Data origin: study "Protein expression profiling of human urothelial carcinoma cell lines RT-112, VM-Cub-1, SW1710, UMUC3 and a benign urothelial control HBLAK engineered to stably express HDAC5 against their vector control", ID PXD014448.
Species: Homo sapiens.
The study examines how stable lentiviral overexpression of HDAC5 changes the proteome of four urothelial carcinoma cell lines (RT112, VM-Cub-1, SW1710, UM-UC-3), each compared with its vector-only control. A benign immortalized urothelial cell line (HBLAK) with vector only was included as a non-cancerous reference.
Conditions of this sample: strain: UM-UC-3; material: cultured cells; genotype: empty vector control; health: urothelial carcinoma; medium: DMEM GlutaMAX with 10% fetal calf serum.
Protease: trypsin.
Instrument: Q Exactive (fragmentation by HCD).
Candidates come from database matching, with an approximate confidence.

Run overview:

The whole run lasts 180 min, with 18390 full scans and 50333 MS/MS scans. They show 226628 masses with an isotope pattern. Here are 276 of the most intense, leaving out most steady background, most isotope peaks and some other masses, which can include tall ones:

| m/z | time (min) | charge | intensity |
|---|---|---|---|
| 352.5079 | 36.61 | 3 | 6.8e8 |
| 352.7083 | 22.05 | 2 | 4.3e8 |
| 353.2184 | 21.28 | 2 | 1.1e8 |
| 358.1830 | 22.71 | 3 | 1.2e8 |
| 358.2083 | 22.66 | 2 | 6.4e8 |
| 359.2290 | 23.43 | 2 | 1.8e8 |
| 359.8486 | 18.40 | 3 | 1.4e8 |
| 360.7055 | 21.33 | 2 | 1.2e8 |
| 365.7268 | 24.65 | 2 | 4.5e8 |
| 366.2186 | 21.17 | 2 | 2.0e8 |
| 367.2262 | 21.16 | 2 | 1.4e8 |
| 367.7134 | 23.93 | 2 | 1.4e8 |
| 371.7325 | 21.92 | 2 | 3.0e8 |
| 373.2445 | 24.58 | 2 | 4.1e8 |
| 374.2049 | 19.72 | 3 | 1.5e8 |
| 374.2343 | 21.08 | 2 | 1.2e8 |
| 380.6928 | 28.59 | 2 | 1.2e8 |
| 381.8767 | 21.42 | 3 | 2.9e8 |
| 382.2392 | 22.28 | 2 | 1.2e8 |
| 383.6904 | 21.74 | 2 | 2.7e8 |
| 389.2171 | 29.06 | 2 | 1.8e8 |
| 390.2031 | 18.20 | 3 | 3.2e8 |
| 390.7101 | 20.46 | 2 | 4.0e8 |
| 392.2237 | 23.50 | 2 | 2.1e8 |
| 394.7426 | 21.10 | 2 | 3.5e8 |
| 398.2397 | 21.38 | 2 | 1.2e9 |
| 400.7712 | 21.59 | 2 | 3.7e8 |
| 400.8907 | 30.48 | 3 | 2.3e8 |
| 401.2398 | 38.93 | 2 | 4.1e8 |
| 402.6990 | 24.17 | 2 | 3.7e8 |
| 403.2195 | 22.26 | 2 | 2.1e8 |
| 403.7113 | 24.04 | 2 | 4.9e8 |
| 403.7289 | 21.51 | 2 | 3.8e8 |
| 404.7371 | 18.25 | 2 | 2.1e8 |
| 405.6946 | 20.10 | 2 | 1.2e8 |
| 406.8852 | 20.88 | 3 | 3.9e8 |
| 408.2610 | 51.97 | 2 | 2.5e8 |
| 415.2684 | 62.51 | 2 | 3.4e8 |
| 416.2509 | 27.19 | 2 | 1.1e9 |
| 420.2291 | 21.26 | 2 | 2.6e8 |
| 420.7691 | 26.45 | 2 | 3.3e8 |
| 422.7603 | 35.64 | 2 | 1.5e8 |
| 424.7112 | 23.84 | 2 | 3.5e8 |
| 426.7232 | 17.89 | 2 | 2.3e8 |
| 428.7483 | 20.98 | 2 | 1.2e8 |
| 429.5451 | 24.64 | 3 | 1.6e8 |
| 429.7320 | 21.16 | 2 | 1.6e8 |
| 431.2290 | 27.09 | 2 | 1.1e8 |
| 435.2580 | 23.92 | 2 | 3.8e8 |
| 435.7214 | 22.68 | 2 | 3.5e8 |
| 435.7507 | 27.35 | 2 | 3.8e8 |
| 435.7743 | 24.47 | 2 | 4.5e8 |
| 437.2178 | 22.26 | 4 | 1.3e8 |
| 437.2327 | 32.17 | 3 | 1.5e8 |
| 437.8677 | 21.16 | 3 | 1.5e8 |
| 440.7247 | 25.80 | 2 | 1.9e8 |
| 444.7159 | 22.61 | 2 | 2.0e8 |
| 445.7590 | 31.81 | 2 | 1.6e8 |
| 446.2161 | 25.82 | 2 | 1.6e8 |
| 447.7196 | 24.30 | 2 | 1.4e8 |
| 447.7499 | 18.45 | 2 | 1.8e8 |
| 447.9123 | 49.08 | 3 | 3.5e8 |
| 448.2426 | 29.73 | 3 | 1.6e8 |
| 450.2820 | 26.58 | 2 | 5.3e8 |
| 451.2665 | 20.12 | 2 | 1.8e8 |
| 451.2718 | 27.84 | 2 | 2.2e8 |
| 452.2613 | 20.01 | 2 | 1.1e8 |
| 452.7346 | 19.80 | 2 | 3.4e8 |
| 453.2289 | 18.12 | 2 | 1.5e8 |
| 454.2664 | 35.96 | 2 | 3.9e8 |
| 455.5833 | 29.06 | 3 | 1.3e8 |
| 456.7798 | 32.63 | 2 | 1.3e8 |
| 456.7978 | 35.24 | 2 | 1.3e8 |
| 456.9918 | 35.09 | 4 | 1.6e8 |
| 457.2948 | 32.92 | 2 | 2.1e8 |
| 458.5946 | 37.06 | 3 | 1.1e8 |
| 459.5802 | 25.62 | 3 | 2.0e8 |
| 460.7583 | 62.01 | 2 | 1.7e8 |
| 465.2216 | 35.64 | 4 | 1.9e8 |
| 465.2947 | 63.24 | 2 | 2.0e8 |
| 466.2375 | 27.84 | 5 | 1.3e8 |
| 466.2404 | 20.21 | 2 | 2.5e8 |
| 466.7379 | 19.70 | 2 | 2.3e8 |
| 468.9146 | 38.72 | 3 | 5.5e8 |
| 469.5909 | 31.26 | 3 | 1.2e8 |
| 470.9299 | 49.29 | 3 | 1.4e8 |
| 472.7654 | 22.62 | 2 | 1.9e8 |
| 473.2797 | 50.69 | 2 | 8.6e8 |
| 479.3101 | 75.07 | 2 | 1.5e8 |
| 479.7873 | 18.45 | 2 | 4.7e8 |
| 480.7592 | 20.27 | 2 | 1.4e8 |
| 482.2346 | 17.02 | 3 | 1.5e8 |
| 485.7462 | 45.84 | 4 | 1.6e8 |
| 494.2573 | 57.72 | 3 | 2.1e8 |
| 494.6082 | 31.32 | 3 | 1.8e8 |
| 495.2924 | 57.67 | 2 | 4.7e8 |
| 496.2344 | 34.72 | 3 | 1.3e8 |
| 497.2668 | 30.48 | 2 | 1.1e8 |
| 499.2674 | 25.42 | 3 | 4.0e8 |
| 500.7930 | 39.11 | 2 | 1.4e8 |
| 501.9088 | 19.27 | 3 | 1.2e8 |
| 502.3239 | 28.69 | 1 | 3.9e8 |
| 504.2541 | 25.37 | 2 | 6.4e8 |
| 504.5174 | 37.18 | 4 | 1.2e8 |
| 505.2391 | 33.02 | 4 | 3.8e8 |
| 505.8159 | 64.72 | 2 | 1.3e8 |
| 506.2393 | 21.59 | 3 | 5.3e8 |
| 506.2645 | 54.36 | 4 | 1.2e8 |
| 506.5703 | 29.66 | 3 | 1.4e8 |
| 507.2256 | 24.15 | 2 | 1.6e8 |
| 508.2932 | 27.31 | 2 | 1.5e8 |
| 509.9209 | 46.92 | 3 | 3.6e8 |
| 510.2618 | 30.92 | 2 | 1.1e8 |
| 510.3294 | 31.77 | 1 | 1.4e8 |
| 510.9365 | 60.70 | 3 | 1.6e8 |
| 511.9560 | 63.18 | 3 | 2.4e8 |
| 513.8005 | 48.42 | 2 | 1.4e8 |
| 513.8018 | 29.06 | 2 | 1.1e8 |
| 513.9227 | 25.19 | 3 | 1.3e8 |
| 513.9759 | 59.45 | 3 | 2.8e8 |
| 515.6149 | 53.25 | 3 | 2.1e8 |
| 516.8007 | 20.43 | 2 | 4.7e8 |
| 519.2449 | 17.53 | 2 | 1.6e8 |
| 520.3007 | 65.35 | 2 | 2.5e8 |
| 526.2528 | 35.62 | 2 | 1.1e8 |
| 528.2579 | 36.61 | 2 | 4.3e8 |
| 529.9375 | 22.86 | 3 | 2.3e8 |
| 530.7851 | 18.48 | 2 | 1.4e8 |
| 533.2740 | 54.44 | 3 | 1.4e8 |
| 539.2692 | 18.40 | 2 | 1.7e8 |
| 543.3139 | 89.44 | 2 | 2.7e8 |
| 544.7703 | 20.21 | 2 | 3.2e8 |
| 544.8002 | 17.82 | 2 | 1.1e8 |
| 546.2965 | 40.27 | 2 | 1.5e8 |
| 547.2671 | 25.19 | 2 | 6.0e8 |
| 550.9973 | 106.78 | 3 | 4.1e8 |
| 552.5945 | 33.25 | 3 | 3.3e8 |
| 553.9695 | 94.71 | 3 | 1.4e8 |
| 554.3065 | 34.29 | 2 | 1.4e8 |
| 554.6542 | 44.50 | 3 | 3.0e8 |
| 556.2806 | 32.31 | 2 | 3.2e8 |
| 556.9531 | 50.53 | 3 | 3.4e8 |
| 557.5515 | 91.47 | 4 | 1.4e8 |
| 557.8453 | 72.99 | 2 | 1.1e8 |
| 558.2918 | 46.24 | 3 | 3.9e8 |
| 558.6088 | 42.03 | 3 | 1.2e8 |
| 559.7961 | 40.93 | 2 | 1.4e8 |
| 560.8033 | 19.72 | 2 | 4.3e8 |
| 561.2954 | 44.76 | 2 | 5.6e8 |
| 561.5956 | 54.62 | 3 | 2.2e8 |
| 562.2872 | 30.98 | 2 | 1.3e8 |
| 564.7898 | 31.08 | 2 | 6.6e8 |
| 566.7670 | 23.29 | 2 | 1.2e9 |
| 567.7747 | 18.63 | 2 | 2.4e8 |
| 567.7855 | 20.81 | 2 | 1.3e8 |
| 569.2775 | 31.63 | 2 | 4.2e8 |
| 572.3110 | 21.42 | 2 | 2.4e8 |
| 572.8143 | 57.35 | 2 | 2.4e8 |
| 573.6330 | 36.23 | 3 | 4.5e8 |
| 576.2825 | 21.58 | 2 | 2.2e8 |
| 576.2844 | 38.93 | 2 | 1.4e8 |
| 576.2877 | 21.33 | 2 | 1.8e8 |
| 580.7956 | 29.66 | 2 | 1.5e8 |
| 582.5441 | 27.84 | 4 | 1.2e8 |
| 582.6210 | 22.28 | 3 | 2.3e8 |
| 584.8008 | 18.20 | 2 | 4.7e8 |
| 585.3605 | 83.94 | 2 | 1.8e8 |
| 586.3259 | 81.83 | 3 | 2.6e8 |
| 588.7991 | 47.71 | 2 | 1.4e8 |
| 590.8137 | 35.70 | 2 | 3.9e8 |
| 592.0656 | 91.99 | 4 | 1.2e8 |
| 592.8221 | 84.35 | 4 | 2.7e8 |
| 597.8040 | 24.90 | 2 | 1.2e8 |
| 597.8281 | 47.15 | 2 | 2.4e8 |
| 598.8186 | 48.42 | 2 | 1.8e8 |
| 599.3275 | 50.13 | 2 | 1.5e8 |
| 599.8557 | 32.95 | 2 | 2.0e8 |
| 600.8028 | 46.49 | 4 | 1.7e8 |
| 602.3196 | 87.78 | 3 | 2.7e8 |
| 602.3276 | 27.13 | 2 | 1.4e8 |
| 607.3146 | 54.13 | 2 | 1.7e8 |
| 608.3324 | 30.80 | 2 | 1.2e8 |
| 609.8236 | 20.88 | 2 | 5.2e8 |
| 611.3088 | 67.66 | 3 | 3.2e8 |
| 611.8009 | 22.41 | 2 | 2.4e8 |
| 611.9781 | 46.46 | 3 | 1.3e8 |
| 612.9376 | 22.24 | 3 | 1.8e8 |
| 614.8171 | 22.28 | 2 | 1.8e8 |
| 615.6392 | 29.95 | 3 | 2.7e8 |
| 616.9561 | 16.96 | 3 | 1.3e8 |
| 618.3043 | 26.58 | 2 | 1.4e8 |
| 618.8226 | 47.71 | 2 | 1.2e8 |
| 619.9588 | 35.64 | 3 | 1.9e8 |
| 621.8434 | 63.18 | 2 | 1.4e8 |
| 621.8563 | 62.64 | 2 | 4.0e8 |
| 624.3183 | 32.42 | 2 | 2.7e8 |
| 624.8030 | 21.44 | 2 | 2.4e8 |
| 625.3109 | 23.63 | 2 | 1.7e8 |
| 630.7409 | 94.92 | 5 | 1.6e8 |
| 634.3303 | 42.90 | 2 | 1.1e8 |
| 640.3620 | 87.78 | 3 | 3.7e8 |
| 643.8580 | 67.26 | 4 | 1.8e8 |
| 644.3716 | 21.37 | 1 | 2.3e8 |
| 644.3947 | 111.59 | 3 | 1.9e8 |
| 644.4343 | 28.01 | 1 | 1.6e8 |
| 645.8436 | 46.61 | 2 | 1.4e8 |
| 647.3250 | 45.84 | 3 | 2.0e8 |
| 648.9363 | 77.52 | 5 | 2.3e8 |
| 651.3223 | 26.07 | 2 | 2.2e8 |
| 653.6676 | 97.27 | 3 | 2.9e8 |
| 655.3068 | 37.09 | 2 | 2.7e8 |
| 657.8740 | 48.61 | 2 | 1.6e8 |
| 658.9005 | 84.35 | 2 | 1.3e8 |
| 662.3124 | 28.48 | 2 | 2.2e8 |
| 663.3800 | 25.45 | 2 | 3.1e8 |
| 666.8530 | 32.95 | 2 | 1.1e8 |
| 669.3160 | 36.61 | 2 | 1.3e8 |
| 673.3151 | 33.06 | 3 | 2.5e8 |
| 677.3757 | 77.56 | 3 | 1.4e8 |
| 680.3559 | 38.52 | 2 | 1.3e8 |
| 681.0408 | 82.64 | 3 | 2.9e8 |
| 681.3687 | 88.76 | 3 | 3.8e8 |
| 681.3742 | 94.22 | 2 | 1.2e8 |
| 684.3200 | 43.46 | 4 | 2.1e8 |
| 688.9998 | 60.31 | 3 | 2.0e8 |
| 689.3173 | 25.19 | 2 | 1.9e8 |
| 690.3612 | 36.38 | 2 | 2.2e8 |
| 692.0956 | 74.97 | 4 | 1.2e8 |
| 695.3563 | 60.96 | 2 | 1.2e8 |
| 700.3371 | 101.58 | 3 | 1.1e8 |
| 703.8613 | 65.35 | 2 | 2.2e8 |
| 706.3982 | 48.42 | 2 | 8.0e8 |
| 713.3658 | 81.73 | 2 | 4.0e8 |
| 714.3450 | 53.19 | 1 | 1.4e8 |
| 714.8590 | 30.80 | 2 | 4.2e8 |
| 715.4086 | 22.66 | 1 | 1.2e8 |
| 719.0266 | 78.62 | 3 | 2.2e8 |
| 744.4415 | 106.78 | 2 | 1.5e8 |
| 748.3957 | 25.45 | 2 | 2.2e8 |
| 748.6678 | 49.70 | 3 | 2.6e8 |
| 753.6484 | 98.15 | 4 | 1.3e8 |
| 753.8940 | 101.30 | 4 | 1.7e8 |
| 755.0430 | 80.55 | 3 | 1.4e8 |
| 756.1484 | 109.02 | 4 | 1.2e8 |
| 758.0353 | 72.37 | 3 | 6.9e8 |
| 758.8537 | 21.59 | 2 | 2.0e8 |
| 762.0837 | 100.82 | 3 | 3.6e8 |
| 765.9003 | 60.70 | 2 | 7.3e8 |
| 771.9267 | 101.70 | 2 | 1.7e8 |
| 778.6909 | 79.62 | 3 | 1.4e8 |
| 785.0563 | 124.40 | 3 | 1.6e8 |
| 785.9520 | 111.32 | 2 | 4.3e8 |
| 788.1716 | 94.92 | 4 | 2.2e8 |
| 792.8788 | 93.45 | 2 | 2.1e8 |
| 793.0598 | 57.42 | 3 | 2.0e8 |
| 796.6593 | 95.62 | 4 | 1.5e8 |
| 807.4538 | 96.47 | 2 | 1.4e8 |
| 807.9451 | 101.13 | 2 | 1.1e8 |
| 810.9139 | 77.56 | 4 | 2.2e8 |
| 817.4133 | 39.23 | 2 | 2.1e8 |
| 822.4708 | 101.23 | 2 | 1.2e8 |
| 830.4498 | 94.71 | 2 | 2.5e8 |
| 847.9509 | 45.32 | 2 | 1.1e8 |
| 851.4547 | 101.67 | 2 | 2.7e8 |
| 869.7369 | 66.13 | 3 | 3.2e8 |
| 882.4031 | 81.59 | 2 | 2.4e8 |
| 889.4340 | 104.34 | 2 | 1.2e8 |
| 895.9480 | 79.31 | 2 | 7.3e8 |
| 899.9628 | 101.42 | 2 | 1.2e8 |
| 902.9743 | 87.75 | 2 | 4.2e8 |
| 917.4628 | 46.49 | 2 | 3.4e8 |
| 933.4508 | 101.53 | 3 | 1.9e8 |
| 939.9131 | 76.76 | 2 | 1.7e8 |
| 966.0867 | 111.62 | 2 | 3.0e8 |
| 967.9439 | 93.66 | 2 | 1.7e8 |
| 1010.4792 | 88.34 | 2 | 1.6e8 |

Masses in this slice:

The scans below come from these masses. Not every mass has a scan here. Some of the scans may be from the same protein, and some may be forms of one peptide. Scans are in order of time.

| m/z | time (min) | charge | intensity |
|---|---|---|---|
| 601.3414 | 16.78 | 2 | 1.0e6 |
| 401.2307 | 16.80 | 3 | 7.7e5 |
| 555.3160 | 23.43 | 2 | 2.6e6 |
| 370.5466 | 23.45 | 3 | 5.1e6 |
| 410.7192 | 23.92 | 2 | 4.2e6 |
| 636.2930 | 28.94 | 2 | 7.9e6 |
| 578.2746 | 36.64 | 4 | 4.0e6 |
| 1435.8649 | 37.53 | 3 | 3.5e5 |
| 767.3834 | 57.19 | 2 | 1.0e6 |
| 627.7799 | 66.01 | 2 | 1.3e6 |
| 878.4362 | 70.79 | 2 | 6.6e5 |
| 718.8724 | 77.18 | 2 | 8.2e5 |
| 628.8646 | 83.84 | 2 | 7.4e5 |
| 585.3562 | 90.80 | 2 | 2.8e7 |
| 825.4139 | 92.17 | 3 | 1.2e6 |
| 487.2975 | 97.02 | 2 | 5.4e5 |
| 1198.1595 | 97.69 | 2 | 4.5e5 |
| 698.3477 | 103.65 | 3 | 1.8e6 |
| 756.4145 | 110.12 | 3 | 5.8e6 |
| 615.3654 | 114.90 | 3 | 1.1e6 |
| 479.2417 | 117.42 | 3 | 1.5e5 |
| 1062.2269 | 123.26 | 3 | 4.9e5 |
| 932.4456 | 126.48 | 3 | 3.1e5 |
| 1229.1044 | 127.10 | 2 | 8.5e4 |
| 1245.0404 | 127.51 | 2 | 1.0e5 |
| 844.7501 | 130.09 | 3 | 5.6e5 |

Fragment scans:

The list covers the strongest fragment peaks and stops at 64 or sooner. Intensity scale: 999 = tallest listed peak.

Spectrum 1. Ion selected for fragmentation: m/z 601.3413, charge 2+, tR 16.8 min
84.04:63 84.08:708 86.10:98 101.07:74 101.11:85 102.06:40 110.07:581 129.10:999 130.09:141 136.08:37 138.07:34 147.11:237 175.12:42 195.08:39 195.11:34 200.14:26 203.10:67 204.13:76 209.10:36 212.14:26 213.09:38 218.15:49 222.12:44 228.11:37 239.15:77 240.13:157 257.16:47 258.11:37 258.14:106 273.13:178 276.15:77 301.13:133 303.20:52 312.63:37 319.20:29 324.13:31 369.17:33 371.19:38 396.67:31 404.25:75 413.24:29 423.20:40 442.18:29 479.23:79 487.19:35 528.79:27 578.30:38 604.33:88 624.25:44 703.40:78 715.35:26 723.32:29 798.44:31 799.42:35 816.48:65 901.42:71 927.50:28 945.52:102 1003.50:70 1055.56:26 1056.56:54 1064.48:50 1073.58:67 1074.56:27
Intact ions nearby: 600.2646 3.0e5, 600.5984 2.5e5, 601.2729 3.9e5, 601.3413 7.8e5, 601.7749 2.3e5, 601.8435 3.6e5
Putative peptide: KQEIVAEKEK
Estimated probability: 99%
Protein: Coronin-1C (CORO1C, Q9ULV4)
Annotated peaks: immonium E-H2O 84.04, immonium K-NH3 84.08, immonium L/I 86.10, immonium Q 101.07, a1 101.11, immonium E 102.06, y1-H2O 129.10, y1-NH3 130.09, y1 147.11, b2-H2O 239.15, b2-NH3 240.13, b2 257.16, y2-H2O 258.14, y2 276.15, b3-NH3 369.17, internal-QEI 371.19, y3 404.25, internal-EIVA 413.24, y5 604.33, y6 703.40, b7 798.44, y7 816.48, y8 945.52, b9 1055.56, y9-NH3 1056.56, y9 1073.58

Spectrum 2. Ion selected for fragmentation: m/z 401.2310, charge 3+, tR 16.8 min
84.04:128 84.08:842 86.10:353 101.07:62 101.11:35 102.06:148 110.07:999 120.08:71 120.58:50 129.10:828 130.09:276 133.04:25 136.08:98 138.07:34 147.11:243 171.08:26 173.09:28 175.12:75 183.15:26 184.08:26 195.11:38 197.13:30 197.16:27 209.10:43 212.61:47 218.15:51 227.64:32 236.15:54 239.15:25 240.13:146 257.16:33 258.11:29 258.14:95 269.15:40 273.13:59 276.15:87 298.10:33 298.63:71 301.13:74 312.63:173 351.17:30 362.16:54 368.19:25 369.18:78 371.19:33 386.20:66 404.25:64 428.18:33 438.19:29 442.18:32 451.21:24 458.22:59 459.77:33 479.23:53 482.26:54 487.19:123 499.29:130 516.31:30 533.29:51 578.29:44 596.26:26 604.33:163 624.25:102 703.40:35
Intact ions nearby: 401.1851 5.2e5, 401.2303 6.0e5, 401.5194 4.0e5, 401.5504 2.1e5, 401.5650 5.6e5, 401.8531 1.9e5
Same neutral mass as scan 1, at another charge and at about the same time. The peaks in common include scan 1's b2, y1, y2, y3, y5 and y6.
Putative peptide: KQEIVAEKEK
Estimated probability: 99%
Protein: Coronin-1C (CORO1C, Q9ULV4)
Annotated peaks: immonium E-H2O 84.04, immonium K-NH3 84.08, immonium L/I 86.10, immonium Q 101.07, a1 101.11, immonium E 102.06, b2-H2O^2 120.08, y1-H2O 129.10, y1-NH3 130.09, y1 147.11, b2-H2O 239.15, b2-NH3 240.13, b2 257.16, y2-H2O 258.14, y2 276.15, b3-H2O 368.19, b3-NH3 369.18, internal-QEI 371.19, b3 386.20, y3 404.25, internal-AEKE 458.22, b4-NH3 482.26, b4 499.29, y4 533.29, y5 604.33, y6 703.40
Probably mixed in: HYGEHVC(+57.02)TAK (3+, m/z 401.18): y2 218.15, b2 301.13, y4 479.23, b4 487.19, y5 578.29, b5 624.25

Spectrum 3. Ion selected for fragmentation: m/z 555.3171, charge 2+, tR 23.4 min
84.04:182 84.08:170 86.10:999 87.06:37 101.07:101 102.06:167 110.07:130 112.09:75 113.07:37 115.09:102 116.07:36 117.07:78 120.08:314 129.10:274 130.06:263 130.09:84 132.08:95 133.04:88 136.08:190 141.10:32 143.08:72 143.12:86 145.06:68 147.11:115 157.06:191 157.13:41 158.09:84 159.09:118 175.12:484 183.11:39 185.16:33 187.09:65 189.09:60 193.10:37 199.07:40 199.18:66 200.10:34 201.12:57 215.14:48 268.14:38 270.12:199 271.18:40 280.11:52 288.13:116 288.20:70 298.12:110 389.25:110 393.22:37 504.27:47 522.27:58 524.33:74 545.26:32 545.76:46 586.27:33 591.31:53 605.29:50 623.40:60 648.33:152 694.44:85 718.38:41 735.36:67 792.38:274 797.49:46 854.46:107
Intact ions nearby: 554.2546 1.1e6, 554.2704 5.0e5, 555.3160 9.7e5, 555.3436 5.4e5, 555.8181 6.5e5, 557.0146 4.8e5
Putative peptide: AALC(+57.02)AVHVIR
Estimated probability: 99%
Protein: AP-1 complex subunit gamma-1 (AP1G1, O43747)
Annotated peaks: immonium L/I 86.10, immonium H 110.07, immonium R-NH3 112.09, a2 115.09, immonium C(cam) 133.04, b2 143.08, y1-NH3 158.09, y1 175.12, y2-NH3 271.18, y2 288.20, y4 524.33, y5 623.40, y6 694.44, y7 854.46
Probably mixed in: EWGSGSDTLR (2+, m/z 554.26): y3 389.25, y4 504.27, y5 591.31, y6 648.33, y7 735.36, y8 792.38

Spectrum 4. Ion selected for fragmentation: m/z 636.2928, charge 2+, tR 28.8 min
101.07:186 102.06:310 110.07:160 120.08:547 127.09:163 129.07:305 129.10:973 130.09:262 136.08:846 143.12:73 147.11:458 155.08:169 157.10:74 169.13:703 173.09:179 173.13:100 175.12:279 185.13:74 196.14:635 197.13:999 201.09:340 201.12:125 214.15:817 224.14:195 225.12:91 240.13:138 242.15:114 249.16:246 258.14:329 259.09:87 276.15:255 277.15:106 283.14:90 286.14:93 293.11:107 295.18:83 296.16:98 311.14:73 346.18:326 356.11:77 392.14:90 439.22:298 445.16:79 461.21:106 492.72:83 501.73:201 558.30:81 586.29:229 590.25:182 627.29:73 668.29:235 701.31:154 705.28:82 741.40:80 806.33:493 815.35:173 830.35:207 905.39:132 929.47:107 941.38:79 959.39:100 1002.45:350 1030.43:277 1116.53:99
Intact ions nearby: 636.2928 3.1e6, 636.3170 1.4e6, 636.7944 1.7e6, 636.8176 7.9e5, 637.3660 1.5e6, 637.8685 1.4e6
Putative peptide: QIAEEDFYEK
Estimated probability: 99%
Protein: DNA replication licensing factor MCM7 (MCM7, P33993)
Annotated peaks: a1 101.07, immonium E 102.06, immonium F 120.08, y1-H2O 129.10, y1-NH3 130.09, immonium Y 136.08, y1 147.11, a2 214.15, b2-H2O 224.14, b2-NH3 225.12, b2 242.15, y2-H2O 258.14, y2 276.15, b3-H2O 295.18, b3-NH3 296.16, internal-EDF 392.14, y3 439.22, internal-AEED 445.16, y4 586.29, precursor-H2O^2 627.29, b6-H2O 668.29, y5 701.31, b7-H2O 815.35, y6 830.35, y7-H2O 941.38, y7 959.39, y8 1030.43

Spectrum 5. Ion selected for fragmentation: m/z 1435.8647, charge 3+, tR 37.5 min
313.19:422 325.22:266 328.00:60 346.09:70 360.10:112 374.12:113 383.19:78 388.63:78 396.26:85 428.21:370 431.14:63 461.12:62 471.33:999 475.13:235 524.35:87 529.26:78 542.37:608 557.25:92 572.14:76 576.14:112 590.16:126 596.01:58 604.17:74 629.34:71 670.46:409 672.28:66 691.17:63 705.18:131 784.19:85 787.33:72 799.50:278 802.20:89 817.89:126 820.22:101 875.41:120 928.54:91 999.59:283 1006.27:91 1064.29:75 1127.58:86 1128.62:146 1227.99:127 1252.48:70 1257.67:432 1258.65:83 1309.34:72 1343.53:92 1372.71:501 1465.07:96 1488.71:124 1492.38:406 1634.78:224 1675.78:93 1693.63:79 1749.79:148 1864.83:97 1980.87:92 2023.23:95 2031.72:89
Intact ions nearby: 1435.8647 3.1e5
Putative peptide: unassigned

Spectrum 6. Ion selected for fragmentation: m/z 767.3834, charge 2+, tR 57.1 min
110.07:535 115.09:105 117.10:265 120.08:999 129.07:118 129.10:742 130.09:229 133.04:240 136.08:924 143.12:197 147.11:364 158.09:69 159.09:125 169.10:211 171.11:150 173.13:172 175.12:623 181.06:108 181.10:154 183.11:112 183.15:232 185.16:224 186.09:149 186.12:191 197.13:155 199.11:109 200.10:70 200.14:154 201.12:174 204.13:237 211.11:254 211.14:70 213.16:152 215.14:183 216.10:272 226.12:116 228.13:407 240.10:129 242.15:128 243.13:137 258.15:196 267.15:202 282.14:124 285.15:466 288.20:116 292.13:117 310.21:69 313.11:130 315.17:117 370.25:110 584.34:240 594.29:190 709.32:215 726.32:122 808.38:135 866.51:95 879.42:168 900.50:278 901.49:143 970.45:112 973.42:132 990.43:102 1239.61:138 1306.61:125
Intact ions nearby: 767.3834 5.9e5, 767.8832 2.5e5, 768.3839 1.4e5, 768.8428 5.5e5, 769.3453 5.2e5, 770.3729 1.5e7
Putative peptide: VQGLEQAVDNFEGK
Estimated probability: 99%
Protein: BAG family molecular chaperone regulator 3 (BAG3, O95817)
Annotated peaks: immonium F 120.08, y1-H2O 129.10, y1-NH3 130.09, y1 147.11, y2-H2O 186.12, a2 200.14, y2 204.13, b2-NH3 211.11, b2 228.13, b3 285.15, y3-H2O 315.17, y5 594.29, y6 709.32, y7 808.38, y8 879.42, y12 1306.61

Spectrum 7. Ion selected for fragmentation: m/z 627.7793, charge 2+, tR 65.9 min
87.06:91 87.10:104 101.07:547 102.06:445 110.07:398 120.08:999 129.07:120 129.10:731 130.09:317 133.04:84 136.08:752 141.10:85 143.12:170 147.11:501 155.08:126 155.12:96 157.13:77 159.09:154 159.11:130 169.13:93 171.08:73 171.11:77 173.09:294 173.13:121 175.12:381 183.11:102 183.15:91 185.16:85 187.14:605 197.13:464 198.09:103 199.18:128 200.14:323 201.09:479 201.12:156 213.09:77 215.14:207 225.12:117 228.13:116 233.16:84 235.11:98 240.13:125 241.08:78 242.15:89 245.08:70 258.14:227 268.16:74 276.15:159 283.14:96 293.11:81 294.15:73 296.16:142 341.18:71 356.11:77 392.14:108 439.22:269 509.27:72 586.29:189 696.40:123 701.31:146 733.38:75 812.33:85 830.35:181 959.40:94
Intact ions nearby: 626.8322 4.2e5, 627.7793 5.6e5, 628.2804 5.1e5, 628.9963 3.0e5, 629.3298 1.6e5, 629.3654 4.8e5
Compared with scan 4, this peptide measures about 17.03 Da lighter. The peaks in common include scan 4's y1, y2, y3, y4, y5, y6 and y7. Moved by the same mass: that scan's b2 to 225.12.
Putative peptide: (-17.03)-QIAEEDFYEK
Estimated probability: 99%
Protein: DNA replication licensing factor MCM7 (MCM7, P33993)
Annotated peaks: immonium Q 101.07, immonium E 102.06, immonium F 120.08, y1-H2O 129.10, y1-NH3 130.09, immonium Y 136.08, y1 147.11, a2 197.13, b2 225.12, y2-H2O 258.14, a3 268.16, y2 276.15, b3 296.16, internal-EDF 392.14, y3 439.22, y4 586.29, y5 701.31, y6 830.35, y7 959.40

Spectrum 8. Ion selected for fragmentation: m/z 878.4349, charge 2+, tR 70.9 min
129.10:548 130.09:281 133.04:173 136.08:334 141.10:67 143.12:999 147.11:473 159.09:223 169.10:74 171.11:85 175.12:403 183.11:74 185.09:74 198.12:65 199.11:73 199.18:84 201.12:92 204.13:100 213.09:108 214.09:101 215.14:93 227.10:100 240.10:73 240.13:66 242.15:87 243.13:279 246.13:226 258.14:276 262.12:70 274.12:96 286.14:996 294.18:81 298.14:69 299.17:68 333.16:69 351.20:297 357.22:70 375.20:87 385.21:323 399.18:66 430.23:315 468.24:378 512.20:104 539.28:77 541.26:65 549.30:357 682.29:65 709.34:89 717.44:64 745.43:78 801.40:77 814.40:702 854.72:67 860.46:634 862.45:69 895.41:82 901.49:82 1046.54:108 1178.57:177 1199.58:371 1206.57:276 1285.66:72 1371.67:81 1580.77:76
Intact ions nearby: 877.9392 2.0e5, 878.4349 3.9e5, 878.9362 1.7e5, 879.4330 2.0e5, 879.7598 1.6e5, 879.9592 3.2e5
Putative peptide: (+57.02)-IDVTAPDVSIEEPEGK
Estimated probability: 90%
Protein: Neuroblast differentiation-associated protein AHNAK (AHNAK, Q09666)
Annotated peaks: y1-H2O 129.10, y1-NH3 130.09, internal-AP-CO 141.10, a1 143.12, y1 147.11, internal-AP 169.10, b1 171.11, internal-VT-H2O 183.11, internal-PD-CO 185.09, internal-EP-CO 199.11, internal-VT 201.12, y2 204.13, internal-PD 213.09, internal-IE-CO 215.14, internal-EP 227.10, internal-IE 243.13, a2 258.14, b2 286.14, b3 385.21, internal-PDVS 399.18, y4 430.23, b4-H2O 468.24, b5-H2O 539.28, y5-H2O 541.26, y7 801.40, y11 1199.58, y13 1371.67

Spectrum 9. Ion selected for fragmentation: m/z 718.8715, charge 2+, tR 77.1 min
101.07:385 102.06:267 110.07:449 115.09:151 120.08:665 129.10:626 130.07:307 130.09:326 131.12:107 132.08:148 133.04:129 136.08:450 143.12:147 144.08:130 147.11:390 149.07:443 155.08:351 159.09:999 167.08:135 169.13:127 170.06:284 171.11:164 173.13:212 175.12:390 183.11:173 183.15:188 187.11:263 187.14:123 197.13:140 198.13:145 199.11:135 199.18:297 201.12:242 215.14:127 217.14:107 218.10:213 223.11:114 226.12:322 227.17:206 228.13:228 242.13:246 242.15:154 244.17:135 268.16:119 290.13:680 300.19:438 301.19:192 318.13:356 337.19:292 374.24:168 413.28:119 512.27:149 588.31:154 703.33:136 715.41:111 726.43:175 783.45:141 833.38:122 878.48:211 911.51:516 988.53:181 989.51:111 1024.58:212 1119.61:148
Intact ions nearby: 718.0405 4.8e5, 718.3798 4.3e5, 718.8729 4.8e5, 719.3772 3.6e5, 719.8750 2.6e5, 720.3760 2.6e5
Putative peptide: WMIQYNNLNLK
Estimated probability: 99%
Protein: C-1-tetrahydrofolate synthase, cytoplasmic (MTHFD1, P11586)
Annotated peaks: immonium Q 101.07, y1-H2O 129.10, y1-NH3 130.09, immonium Y 136.08, y1 147.11, immonium W 159.09, a2 290.13, y5^2 301.19, b2 318.13, y3 374.24, y6 715.41, y7 878.48, y8-NH3 989.51, y9 1119.61

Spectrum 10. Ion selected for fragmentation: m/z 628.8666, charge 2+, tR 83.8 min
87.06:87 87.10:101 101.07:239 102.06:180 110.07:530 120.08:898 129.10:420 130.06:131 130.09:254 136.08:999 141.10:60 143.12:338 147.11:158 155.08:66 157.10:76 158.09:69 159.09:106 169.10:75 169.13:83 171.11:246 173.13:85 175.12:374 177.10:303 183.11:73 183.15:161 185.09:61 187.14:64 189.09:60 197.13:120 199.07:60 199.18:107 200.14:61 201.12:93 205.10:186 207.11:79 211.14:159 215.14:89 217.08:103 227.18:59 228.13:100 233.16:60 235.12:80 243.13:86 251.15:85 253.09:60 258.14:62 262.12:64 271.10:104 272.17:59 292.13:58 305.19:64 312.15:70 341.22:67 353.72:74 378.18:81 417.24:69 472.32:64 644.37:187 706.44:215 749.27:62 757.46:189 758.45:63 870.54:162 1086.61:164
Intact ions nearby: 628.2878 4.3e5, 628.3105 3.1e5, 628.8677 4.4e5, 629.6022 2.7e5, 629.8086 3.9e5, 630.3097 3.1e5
Putative peptide: VASELINILER
Estimated probability: 99%
Protein: Probable ATP-dependent RNA helicase DDX43 (DDX43, Q9NXZ2)
Annotated peaks: immonium N 87.06, immonium E 102.06, a2 143.12, y1-NH3 158.09, b2 171.11, y1 175.12, b3 258.14, y3 417.24, y5 644.37, y6 757.46, y7 870.54, y9 1086.61

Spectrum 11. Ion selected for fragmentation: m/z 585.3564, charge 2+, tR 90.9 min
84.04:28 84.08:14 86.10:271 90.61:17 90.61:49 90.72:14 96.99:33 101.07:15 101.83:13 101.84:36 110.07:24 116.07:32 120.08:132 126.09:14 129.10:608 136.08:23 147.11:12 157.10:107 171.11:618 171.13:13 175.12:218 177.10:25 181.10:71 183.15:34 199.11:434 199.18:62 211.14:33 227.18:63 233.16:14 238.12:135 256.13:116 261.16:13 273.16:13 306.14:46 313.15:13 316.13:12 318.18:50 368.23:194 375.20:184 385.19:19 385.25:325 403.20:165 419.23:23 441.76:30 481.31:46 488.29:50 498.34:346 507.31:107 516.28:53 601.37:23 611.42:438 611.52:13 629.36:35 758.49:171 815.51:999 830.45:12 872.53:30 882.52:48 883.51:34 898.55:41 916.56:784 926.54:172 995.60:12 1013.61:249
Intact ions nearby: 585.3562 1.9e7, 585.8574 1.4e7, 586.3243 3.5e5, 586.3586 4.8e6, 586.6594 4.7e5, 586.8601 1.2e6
Putative peptide: GVPTGFILPIR
Estimated probability: 99%
Protein: C-1-tetrahydrofolate synthase, cytoplasmic (MTHFD1, P11586)
Annotated peaks: immonium L/I 86.10, immonium F 120.08, a2 129.10, b2 157.10, internal-PT-CO 171.11, y1 175.12, internal-PT-H2O 181.10, internal-LP-CO 183.15, internal-PT 199.11, internal-IL-CO 199.18, internal-LP 211.14, internal-IL 227.18, internal-FI-CO 233.16, internal-PTG-H2O 238.12, internal-PTG 256.13, internal-FI 261.16, internal-TGF 306.14, internal-GFI 318.18, y3-NH3 368.23, y3 385.25, internal-PTGF 403.20, internal-TGFI 419.23, y4-NH3 481.31, y4 498.34, y9^2 507.31, internal-PTGFI 516.28, y5 611.42, internal-PTGFIL 629.36, y6 758.49, y7 815.51, y8-H2O 898.55, y8 916.56, b10 995.60, y9 1013.61

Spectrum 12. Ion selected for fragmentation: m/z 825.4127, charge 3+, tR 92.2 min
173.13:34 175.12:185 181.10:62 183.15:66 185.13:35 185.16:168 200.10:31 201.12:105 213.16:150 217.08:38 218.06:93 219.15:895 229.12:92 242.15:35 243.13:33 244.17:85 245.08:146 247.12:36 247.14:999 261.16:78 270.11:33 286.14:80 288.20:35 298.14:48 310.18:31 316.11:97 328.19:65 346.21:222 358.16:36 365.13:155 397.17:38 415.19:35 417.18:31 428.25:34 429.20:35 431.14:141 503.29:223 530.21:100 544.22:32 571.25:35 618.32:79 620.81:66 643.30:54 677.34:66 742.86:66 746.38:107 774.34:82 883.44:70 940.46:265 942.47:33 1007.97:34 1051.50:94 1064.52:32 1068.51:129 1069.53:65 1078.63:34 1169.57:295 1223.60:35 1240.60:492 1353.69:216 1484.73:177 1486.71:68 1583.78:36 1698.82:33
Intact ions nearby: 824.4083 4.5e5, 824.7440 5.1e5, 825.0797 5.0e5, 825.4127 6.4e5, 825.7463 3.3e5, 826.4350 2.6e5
Putative peptide: GLADASGPRDTQALLSATQAM(+15.99)DLR
Estimated probability: 90%
Protein: Solute carrier family 26 member 6 (SLC26A6, Q9BXS9)
Annotated peaks: y1 175.12, b3 242.15, y2 288.20, b13^2 620.81, b14^2 677.34, b10 940.46, b12 1169.57, b13 1240.60, b14 1353.69

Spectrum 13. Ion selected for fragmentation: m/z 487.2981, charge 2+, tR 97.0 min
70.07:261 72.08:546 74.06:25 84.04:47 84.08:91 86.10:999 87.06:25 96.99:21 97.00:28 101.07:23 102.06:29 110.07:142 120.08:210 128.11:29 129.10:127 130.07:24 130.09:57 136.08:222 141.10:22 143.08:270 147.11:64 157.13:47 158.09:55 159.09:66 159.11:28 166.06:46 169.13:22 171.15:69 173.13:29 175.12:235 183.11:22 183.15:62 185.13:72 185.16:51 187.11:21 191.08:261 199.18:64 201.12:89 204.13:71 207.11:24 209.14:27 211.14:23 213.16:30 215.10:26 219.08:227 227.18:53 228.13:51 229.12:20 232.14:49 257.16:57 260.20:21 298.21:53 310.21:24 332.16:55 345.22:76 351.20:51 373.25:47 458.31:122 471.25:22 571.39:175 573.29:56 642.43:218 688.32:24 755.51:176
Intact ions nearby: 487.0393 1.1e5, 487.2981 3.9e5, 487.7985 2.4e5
Putative peptide: SMLALLLGR
Estimated probability: 99%
Protein: DCN1-like protein 5 (DCUN1D5, Q9BTE7)
Annotated peaks: immonium L/I 86.10, internal-LA-CO 157.13, y1-NH3 158.09, y1 175.12, internal-LA 185.13, a2 191.08, internal-LL-CO 199.18, b2 219.08, internal-LL 227.18, y2 232.14, internal-LAL 298.21, b3 332.16, y3 345.22, y4 458.31, y5 571.39, y6 642.43, y7 755.51

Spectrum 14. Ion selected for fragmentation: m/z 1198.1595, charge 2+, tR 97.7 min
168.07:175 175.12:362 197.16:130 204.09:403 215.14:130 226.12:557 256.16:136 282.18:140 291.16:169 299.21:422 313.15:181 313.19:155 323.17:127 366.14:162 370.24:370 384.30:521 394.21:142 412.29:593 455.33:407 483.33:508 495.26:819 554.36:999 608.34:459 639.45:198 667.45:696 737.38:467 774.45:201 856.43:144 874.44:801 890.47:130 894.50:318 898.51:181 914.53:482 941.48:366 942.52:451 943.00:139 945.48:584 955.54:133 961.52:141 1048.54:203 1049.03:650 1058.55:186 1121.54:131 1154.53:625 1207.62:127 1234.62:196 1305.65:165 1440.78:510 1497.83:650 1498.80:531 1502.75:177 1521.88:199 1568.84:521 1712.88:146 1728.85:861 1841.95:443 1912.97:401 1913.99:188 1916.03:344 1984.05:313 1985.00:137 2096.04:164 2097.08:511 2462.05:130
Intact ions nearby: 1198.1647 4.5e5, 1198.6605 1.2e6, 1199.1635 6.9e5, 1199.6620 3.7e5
Putative peptide: KGLIAAIC(+57.02)AGPTALLAHEIGFGSK
Estimated probability: 99%
Protein: Parkinson disease protein 7 (PARK7, Q99497)
Annotated peaks: internal-AGP 226.12, internal-IAA 256.16, b3-NH3 282.18, y3 291.16, b3 299.21, a4 384.30, b4 412.29, a5 455.33, b5 483.33, y5 495.26, b6 554.36, y6 608.34, a7 639.45, b7 667.45, y7 737.38, y8-H2O 856.43, y8 874.44, b18^2 894.50, b9 898.51, b19-NH3^2 942.52, y9 945.48, b10 955.54, y10 1058.55, y14 1440.78, b16 1521.88, y16 1568.84, y17 1728.85, y18 1841.95, y19 1912.97, y20 1984.05

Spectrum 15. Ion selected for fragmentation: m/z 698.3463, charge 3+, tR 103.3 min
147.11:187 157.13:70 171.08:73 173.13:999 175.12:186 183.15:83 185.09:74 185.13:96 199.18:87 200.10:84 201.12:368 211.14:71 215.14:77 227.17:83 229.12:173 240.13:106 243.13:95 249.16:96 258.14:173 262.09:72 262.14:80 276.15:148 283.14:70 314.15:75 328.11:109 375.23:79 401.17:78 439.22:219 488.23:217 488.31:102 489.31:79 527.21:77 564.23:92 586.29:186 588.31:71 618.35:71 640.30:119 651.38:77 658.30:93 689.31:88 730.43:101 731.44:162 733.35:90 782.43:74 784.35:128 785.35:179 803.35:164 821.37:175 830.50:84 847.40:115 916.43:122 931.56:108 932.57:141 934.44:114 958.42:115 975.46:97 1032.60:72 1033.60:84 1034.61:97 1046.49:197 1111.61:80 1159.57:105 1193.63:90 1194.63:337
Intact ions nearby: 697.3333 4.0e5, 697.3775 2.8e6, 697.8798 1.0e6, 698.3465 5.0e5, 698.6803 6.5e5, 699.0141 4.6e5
Putative peptide: EKDGDLYILAQNFFYEK
Estimated probability: 99%
Protein: Heparan sulfate 2-O-sulfotransferase 1 (HS2ST1, Q7LGA3)
Annotated peaks: y1 147.11, b2-H2O 240.13, b2 258.14, y2 276.15, internal-AQN 314.15, internal-DGDL 401.17, y3 439.22, y7^2 488.23, b5-H2O 527.21, y4 586.29, b6 658.30, y5 733.35, b7-H2O 803.35, b7 821.37, y6 847.40, b8-H2O 916.43, y7-NH3 958.42, y7 975.46, y8 1046.49, y9 1159.57

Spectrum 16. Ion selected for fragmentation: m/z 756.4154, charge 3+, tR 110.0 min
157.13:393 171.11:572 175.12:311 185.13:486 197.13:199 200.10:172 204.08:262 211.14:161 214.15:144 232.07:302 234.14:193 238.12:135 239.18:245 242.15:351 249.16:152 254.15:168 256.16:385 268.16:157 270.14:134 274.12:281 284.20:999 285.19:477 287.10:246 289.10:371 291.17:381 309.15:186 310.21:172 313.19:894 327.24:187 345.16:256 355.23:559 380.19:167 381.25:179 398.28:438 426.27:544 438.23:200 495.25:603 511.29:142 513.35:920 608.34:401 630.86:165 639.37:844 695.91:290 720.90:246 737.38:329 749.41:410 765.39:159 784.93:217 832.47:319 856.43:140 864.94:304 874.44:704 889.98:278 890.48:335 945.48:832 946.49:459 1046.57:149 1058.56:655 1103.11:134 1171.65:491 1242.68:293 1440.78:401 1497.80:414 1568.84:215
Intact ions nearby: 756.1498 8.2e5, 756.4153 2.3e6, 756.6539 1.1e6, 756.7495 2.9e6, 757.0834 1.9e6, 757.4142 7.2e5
Compared with scan 14, the neutral mass is about 128.08 Da lighter. The peaks in common include that scan's y5, y6, y7, y8, y9, y10, y14 and y16.
Putative peptide: GLIAAIC(+57.02)AGPTALLAHEIGFGSK
Estimated probability: 99%
Protein: Parkinson disease protein 7 (PARK7, Q99497)
Annotated peaks: internal-IA-CO 157.13, b2 171.11, internal-IA 185.13, internal-C(+57.02)A-CO 204.08, internal-C(+57.02)A 232.07, y2 234.14, internal-IAA 256.16, internal-PTA 270.14, internal-IC(+57.02) 274.12, b3 284.20, internal-C(+57.02)AG 289.10, y3 291.17, a4 327.24, internal-AIC(+57.02) 345.16, b4 355.23, internal-HEI 380.19, a5 398.28, b5 426.27, y4 438.23, y5 495.25, y6 608.34, y14^2 720.90, y7 737.38, y15^2 749.41, y16^2 784.93, y8-H2O 856.43, y17^2 864.94, y8 874.44, y9 945.48, y10 1058.56, y11 1171.65, y12 1242.68, y14 1440.78, y15 1497.80, y16 1568.84

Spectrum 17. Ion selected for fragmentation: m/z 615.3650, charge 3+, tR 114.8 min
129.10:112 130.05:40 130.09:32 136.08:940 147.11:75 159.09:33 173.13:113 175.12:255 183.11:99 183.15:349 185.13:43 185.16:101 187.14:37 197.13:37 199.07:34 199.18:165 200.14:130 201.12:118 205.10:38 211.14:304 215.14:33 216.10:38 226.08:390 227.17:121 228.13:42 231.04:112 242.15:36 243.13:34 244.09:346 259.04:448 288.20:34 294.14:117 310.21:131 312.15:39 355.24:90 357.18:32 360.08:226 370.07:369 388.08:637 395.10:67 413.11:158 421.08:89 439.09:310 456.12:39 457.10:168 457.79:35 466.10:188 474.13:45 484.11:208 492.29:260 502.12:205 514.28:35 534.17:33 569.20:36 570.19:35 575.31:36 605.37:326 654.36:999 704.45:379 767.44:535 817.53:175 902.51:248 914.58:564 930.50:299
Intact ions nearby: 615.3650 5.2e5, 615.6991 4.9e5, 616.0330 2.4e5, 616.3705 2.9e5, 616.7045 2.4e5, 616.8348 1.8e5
Putative peptide: RVVPSDLYPLVLGFLR
Estimated probability: 99%
Protein: Nucleolar and coiled-body phosphoprotein 1 (NOLC1, Q14978)
Annotated peaks: immonium Y 136.08, y1 175.12, internal-PL-CO 183.15, internal-VP 197.13, internal-GF 205.10, internal-PL 211.14, y2 288.20, internal-PLV 310.21, b3 355.24, y8^2 457.79, y4 492.29, b9^2 514.28, y5 605.37, b6 654.36, y6 704.45, b7 767.44, y7 817.53, a8 902.51, y8 914.58, b8 930.50

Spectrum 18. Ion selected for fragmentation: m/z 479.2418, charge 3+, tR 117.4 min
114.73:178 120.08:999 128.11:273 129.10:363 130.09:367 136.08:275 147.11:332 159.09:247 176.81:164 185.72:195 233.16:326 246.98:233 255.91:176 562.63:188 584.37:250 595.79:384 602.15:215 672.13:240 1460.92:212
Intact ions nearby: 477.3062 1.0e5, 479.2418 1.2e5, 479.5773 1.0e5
Putative peptide: KKPYEC(+57.02)KHC(+57.02)GK picked at isotope +1
Estimated probability: 55%
Protein: Zinc finger protein 433 (ZNF433, Q8N7K0), if the peptide is right
Annotated peaks: b2^2 129.10, y1-NH3 130.09, immonium Y 136.08, y1 147.11

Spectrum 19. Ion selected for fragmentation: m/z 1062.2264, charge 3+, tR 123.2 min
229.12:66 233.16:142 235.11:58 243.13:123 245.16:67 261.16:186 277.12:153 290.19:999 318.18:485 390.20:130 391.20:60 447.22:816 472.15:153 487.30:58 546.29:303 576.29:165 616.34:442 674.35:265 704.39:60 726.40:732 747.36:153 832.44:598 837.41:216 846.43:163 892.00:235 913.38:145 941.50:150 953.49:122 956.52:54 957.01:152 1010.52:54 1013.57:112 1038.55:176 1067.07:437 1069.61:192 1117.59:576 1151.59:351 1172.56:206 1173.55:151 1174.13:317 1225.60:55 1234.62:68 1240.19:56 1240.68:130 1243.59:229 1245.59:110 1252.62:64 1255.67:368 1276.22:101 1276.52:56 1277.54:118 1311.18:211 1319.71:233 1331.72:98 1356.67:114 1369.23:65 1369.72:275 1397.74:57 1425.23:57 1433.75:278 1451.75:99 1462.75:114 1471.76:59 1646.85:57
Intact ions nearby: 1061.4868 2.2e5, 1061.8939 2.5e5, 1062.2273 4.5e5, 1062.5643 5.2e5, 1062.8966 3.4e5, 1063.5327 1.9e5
Putative peptide: GVSFDQAN(+0.98)NLLIEPARIEEEELTLTILR
Estimated probability: 35%
Lower-ranked matches: GVSFDQANN(+0.98)LLIEPARIEEEELTLTILR, 25%
Same sequence; the site is what is uncertain.
Protein: Protein scribble homolog (SCRIB, Q14160), if the peptide is right
Annotated peaks (first sequence): b4 391.20, y15^2 892.00, y16^2 956.52, y18^2 1069.61, y21^2 1240.68, y22^2 1276.22, y23-NH3^2 1331.72, y24^2 1397.74, y25-NH3^2 1462.75

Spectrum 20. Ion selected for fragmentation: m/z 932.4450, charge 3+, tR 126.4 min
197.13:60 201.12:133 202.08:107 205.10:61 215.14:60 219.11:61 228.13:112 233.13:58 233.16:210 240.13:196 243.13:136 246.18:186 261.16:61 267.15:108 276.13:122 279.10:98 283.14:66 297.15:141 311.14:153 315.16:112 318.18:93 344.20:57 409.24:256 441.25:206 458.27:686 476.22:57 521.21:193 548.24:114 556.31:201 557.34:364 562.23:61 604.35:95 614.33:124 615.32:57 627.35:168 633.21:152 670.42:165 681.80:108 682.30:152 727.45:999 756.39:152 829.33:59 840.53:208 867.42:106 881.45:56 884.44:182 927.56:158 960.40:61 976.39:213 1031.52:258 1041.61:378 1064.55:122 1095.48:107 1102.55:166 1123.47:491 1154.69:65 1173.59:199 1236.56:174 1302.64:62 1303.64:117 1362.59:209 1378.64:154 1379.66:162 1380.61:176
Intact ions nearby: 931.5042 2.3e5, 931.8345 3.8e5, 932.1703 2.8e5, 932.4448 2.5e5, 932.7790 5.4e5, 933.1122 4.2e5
Putative peptide: YGDC(+57.02)HPVFFIGSLEAAFQEAFYVK
Estimated probability: 99%
Protein: FAS-associated factor 1 (FAF1, Q9UNN5)
Annotated peaks: y2 246.18, internal-FIG 318.18, internal-PVF 344.20, y3 409.24, internal-AFQE 476.22, y4 556.31, b9^2 562.23, internal-PVFFI 604.35, y5 627.35, b5 633.21, b12-H2O^2 681.80, b12-H2O^2 iso1 682.30, y6 756.39, b7 829.33, y7-NH3 867.42, y7 884.44, b8 976.39, y8 1031.52, a9 1095.48, y9 1102.55, b9 1123.47, y10 1173.59, b10 1236.56, y11 1302.64, b12-H2O 1362.59, b12 1380.61

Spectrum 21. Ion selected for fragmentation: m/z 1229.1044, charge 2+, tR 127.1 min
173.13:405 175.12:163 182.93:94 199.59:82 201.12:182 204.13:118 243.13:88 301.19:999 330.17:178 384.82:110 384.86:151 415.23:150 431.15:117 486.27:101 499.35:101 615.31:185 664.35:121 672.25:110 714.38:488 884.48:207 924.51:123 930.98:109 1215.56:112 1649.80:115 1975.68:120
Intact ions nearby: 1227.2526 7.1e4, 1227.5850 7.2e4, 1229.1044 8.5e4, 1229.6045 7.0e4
Putative peptide: SIEWDLEDLEETIGIVEANPGK
Estimated probability: 90%
Protein: Syntaxin-10 (STX10, O60499)
Annotated peaks: a2 173.13, b2 201.12, y2 204.13, internal-IE 243.13, y3 301.19, b3 330.17, y4 415.23, y5 486.27, y6 615.31, y7 714.38, y9 884.48

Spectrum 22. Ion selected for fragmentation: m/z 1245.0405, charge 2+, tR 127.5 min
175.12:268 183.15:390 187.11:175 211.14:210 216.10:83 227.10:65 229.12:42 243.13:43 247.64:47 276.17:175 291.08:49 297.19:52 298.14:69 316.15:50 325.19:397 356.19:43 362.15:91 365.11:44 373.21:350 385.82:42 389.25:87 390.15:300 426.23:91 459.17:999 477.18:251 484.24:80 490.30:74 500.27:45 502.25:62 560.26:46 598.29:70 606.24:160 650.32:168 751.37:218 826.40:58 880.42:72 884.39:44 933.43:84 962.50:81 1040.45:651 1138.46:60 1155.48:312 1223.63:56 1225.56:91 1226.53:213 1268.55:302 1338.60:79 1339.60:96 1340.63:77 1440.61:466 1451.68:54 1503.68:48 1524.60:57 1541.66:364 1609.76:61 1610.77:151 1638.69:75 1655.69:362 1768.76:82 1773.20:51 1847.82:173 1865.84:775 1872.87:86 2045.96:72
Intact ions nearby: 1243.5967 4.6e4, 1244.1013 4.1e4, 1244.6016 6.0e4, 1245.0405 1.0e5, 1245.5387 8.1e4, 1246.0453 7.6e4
Putative peptide: C(+39.99)FVSFPLNTGDLDC(+57.02)ETC(+57.02)TITR
Estimated probability: 75%
Protein: Transmembrane protein 126A (TMEM126A, Q9H061), if the peptide is right
Annotated peaks: y1 175.12, internal-PL-CO 183.15, internal-VS 187.11, internal-PL 211.14, internal-NT 216.10, internal-DL 229.12, y2 276.17, b2 291.08, internal-PLN 325.19, a3 362.15, y3 389.25, b3 390.15, internal-PLNT 426.23, b4-H2O 459.17, b4 477.18, y4 490.30, b5-H2O 606.24, y5 650.32, y6 751.37, y7 880.42, y16^2 933.43, y8 1040.45, y9-NH3 1138.46, y9 1155.48, y10 1268.55, y12 1440.61, y13-NH3 1524.60, y13 1541.66, y14-NH3 1638.69, y14 1655.69, y15 1768.76, y16-H2O 1847.82, y16 1865.84

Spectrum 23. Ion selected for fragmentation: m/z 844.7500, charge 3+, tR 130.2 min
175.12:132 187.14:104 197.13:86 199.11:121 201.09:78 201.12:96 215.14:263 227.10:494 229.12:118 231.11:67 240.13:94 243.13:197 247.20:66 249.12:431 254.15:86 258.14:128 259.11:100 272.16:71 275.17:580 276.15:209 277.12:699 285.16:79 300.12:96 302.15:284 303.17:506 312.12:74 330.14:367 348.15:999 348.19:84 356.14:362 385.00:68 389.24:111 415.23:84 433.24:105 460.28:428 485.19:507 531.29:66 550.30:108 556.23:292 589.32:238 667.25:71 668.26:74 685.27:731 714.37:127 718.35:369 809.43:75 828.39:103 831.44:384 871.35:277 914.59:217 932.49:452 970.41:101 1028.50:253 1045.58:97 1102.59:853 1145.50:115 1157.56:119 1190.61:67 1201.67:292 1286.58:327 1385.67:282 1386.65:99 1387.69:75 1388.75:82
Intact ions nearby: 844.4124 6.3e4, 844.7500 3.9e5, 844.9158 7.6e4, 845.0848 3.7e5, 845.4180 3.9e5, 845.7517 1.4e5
Putative peptide: EFAIPEEEAEWVGLTLEEAIEK
Estimated probability: 99%
Protein: Large ribosomal subunit protein bL28m (MRPL28, Q13084)
Annotated peaks: internal-LT-CO 187.14, internal-LT-H2O 197.13, internal-PE-CO 199.11, internal-EA 201.09, internal-LT 215.14, internal-PE 227.10, internal-LE 243.13, a2 249.12, internal-GLT-H2O 254.15, y2-H2O 258.14, b2-H2O 259.11, internal-GLT 272.16, y2 276.15, b2 277.12, b3-H2O 330.14, b3 348.15, internal-PEE 356.14, y3 389.24, y4 460.28, internal-PEEE 485.19, internal-PEEEA 556.23, y5 589.32, internal-PEEEAE 685.27, y6 718.35, y7 831.44, y8 932.49, y9 1045.58, y10 1102.59, b10 1145.50, y11 1201.67

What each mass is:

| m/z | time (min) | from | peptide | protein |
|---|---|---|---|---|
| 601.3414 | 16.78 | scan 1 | KQEIVAEKEK | CORO1C |
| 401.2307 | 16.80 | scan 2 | KQEIVAEKEK | CORO1C |
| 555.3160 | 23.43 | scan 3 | AALC(+57.02)AVHVIR | AP1G1 |
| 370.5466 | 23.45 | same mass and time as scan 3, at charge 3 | AALC(+57.02)AVHVIR | AP1G1 |
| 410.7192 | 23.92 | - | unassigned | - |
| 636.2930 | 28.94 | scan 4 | QIAEEDFYEK | MCM7 |
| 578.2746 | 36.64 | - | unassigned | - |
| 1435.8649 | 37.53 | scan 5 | unassigned | - |
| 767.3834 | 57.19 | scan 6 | VQGLEQAVDNFEGK | BAG3 |
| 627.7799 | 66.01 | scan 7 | (-17.03)-QIAEEDFYEK | MCM7 |
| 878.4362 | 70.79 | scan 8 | (+57.02)-IDVTAPDVSIEEPEGK | AHNAK |
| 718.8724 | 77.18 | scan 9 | WMIQYNNLNLK | MTHFD1 |
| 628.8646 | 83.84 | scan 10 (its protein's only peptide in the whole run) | VASELINILER | DDX43 (rests on one peptide) |
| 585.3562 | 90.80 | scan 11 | GVPTGFILPIR | MTHFD1 |
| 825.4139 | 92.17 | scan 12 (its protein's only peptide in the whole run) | GLADASGPRDTQALLSATQAM(+15.99)DLR | SLC26A6 (rests on one peptide) |
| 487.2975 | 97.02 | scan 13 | SMLALLLGR | DCUN1D5 |
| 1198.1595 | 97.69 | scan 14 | KGLIAAIC(+57.02)AGPTALLAHEIGFGSK | PARK7 |
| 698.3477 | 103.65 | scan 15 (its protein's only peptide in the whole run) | EKDGDLYILAQNFFYEK | HS2ST1 (rests on one peptide) |
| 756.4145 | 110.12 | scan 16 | GLIAAIC(+57.02)AGPTALLAHEIGFGSK | PARK7 |
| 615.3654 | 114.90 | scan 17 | RVVPSDLYPLVLGFLR | NOLC1 |
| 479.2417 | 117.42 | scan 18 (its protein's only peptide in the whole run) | KKPYEC(+57.02)KHC(+57.02)GK picked at isotope +1 (uncertain) | ZNF433, if the peptide is right (rests on one peptide) |
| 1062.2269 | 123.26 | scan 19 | GVSFDQAN(+0.98)NLLIEPARIEEEELTLTILR (only a guess) | SCRIB, if the peptide is right |
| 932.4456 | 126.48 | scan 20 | YGDC(+57.02)HPVFFIGSLEAAFQEAFYVK | FAF1 |
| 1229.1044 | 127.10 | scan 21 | SIEWDLEDLEETIGIVEANPGK | STX10 |
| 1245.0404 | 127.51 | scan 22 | C(+39.99)FVSFPLNTGDLDC(+57.02)ETC(+57.02)TITR (uncertain) | TMEM126A, if the peptide is right |
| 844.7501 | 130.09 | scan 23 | EFAIPEEEAEWVGLTLEEAIEK | MRPL28 |

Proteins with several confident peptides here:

- Scans 9 and 11: 2 peptides of C-1-tetrahydrofolate synthase, cytoplasmic (MTHFD1, P11586). These scans cover residues 303-313 and 879-889 of its 935 residues.
- Scans 14 and 16: 2 peptides of Parkinson disease protein 7 (PARK7, Q99497). These scans cover residues 99-122 of its 189 residues.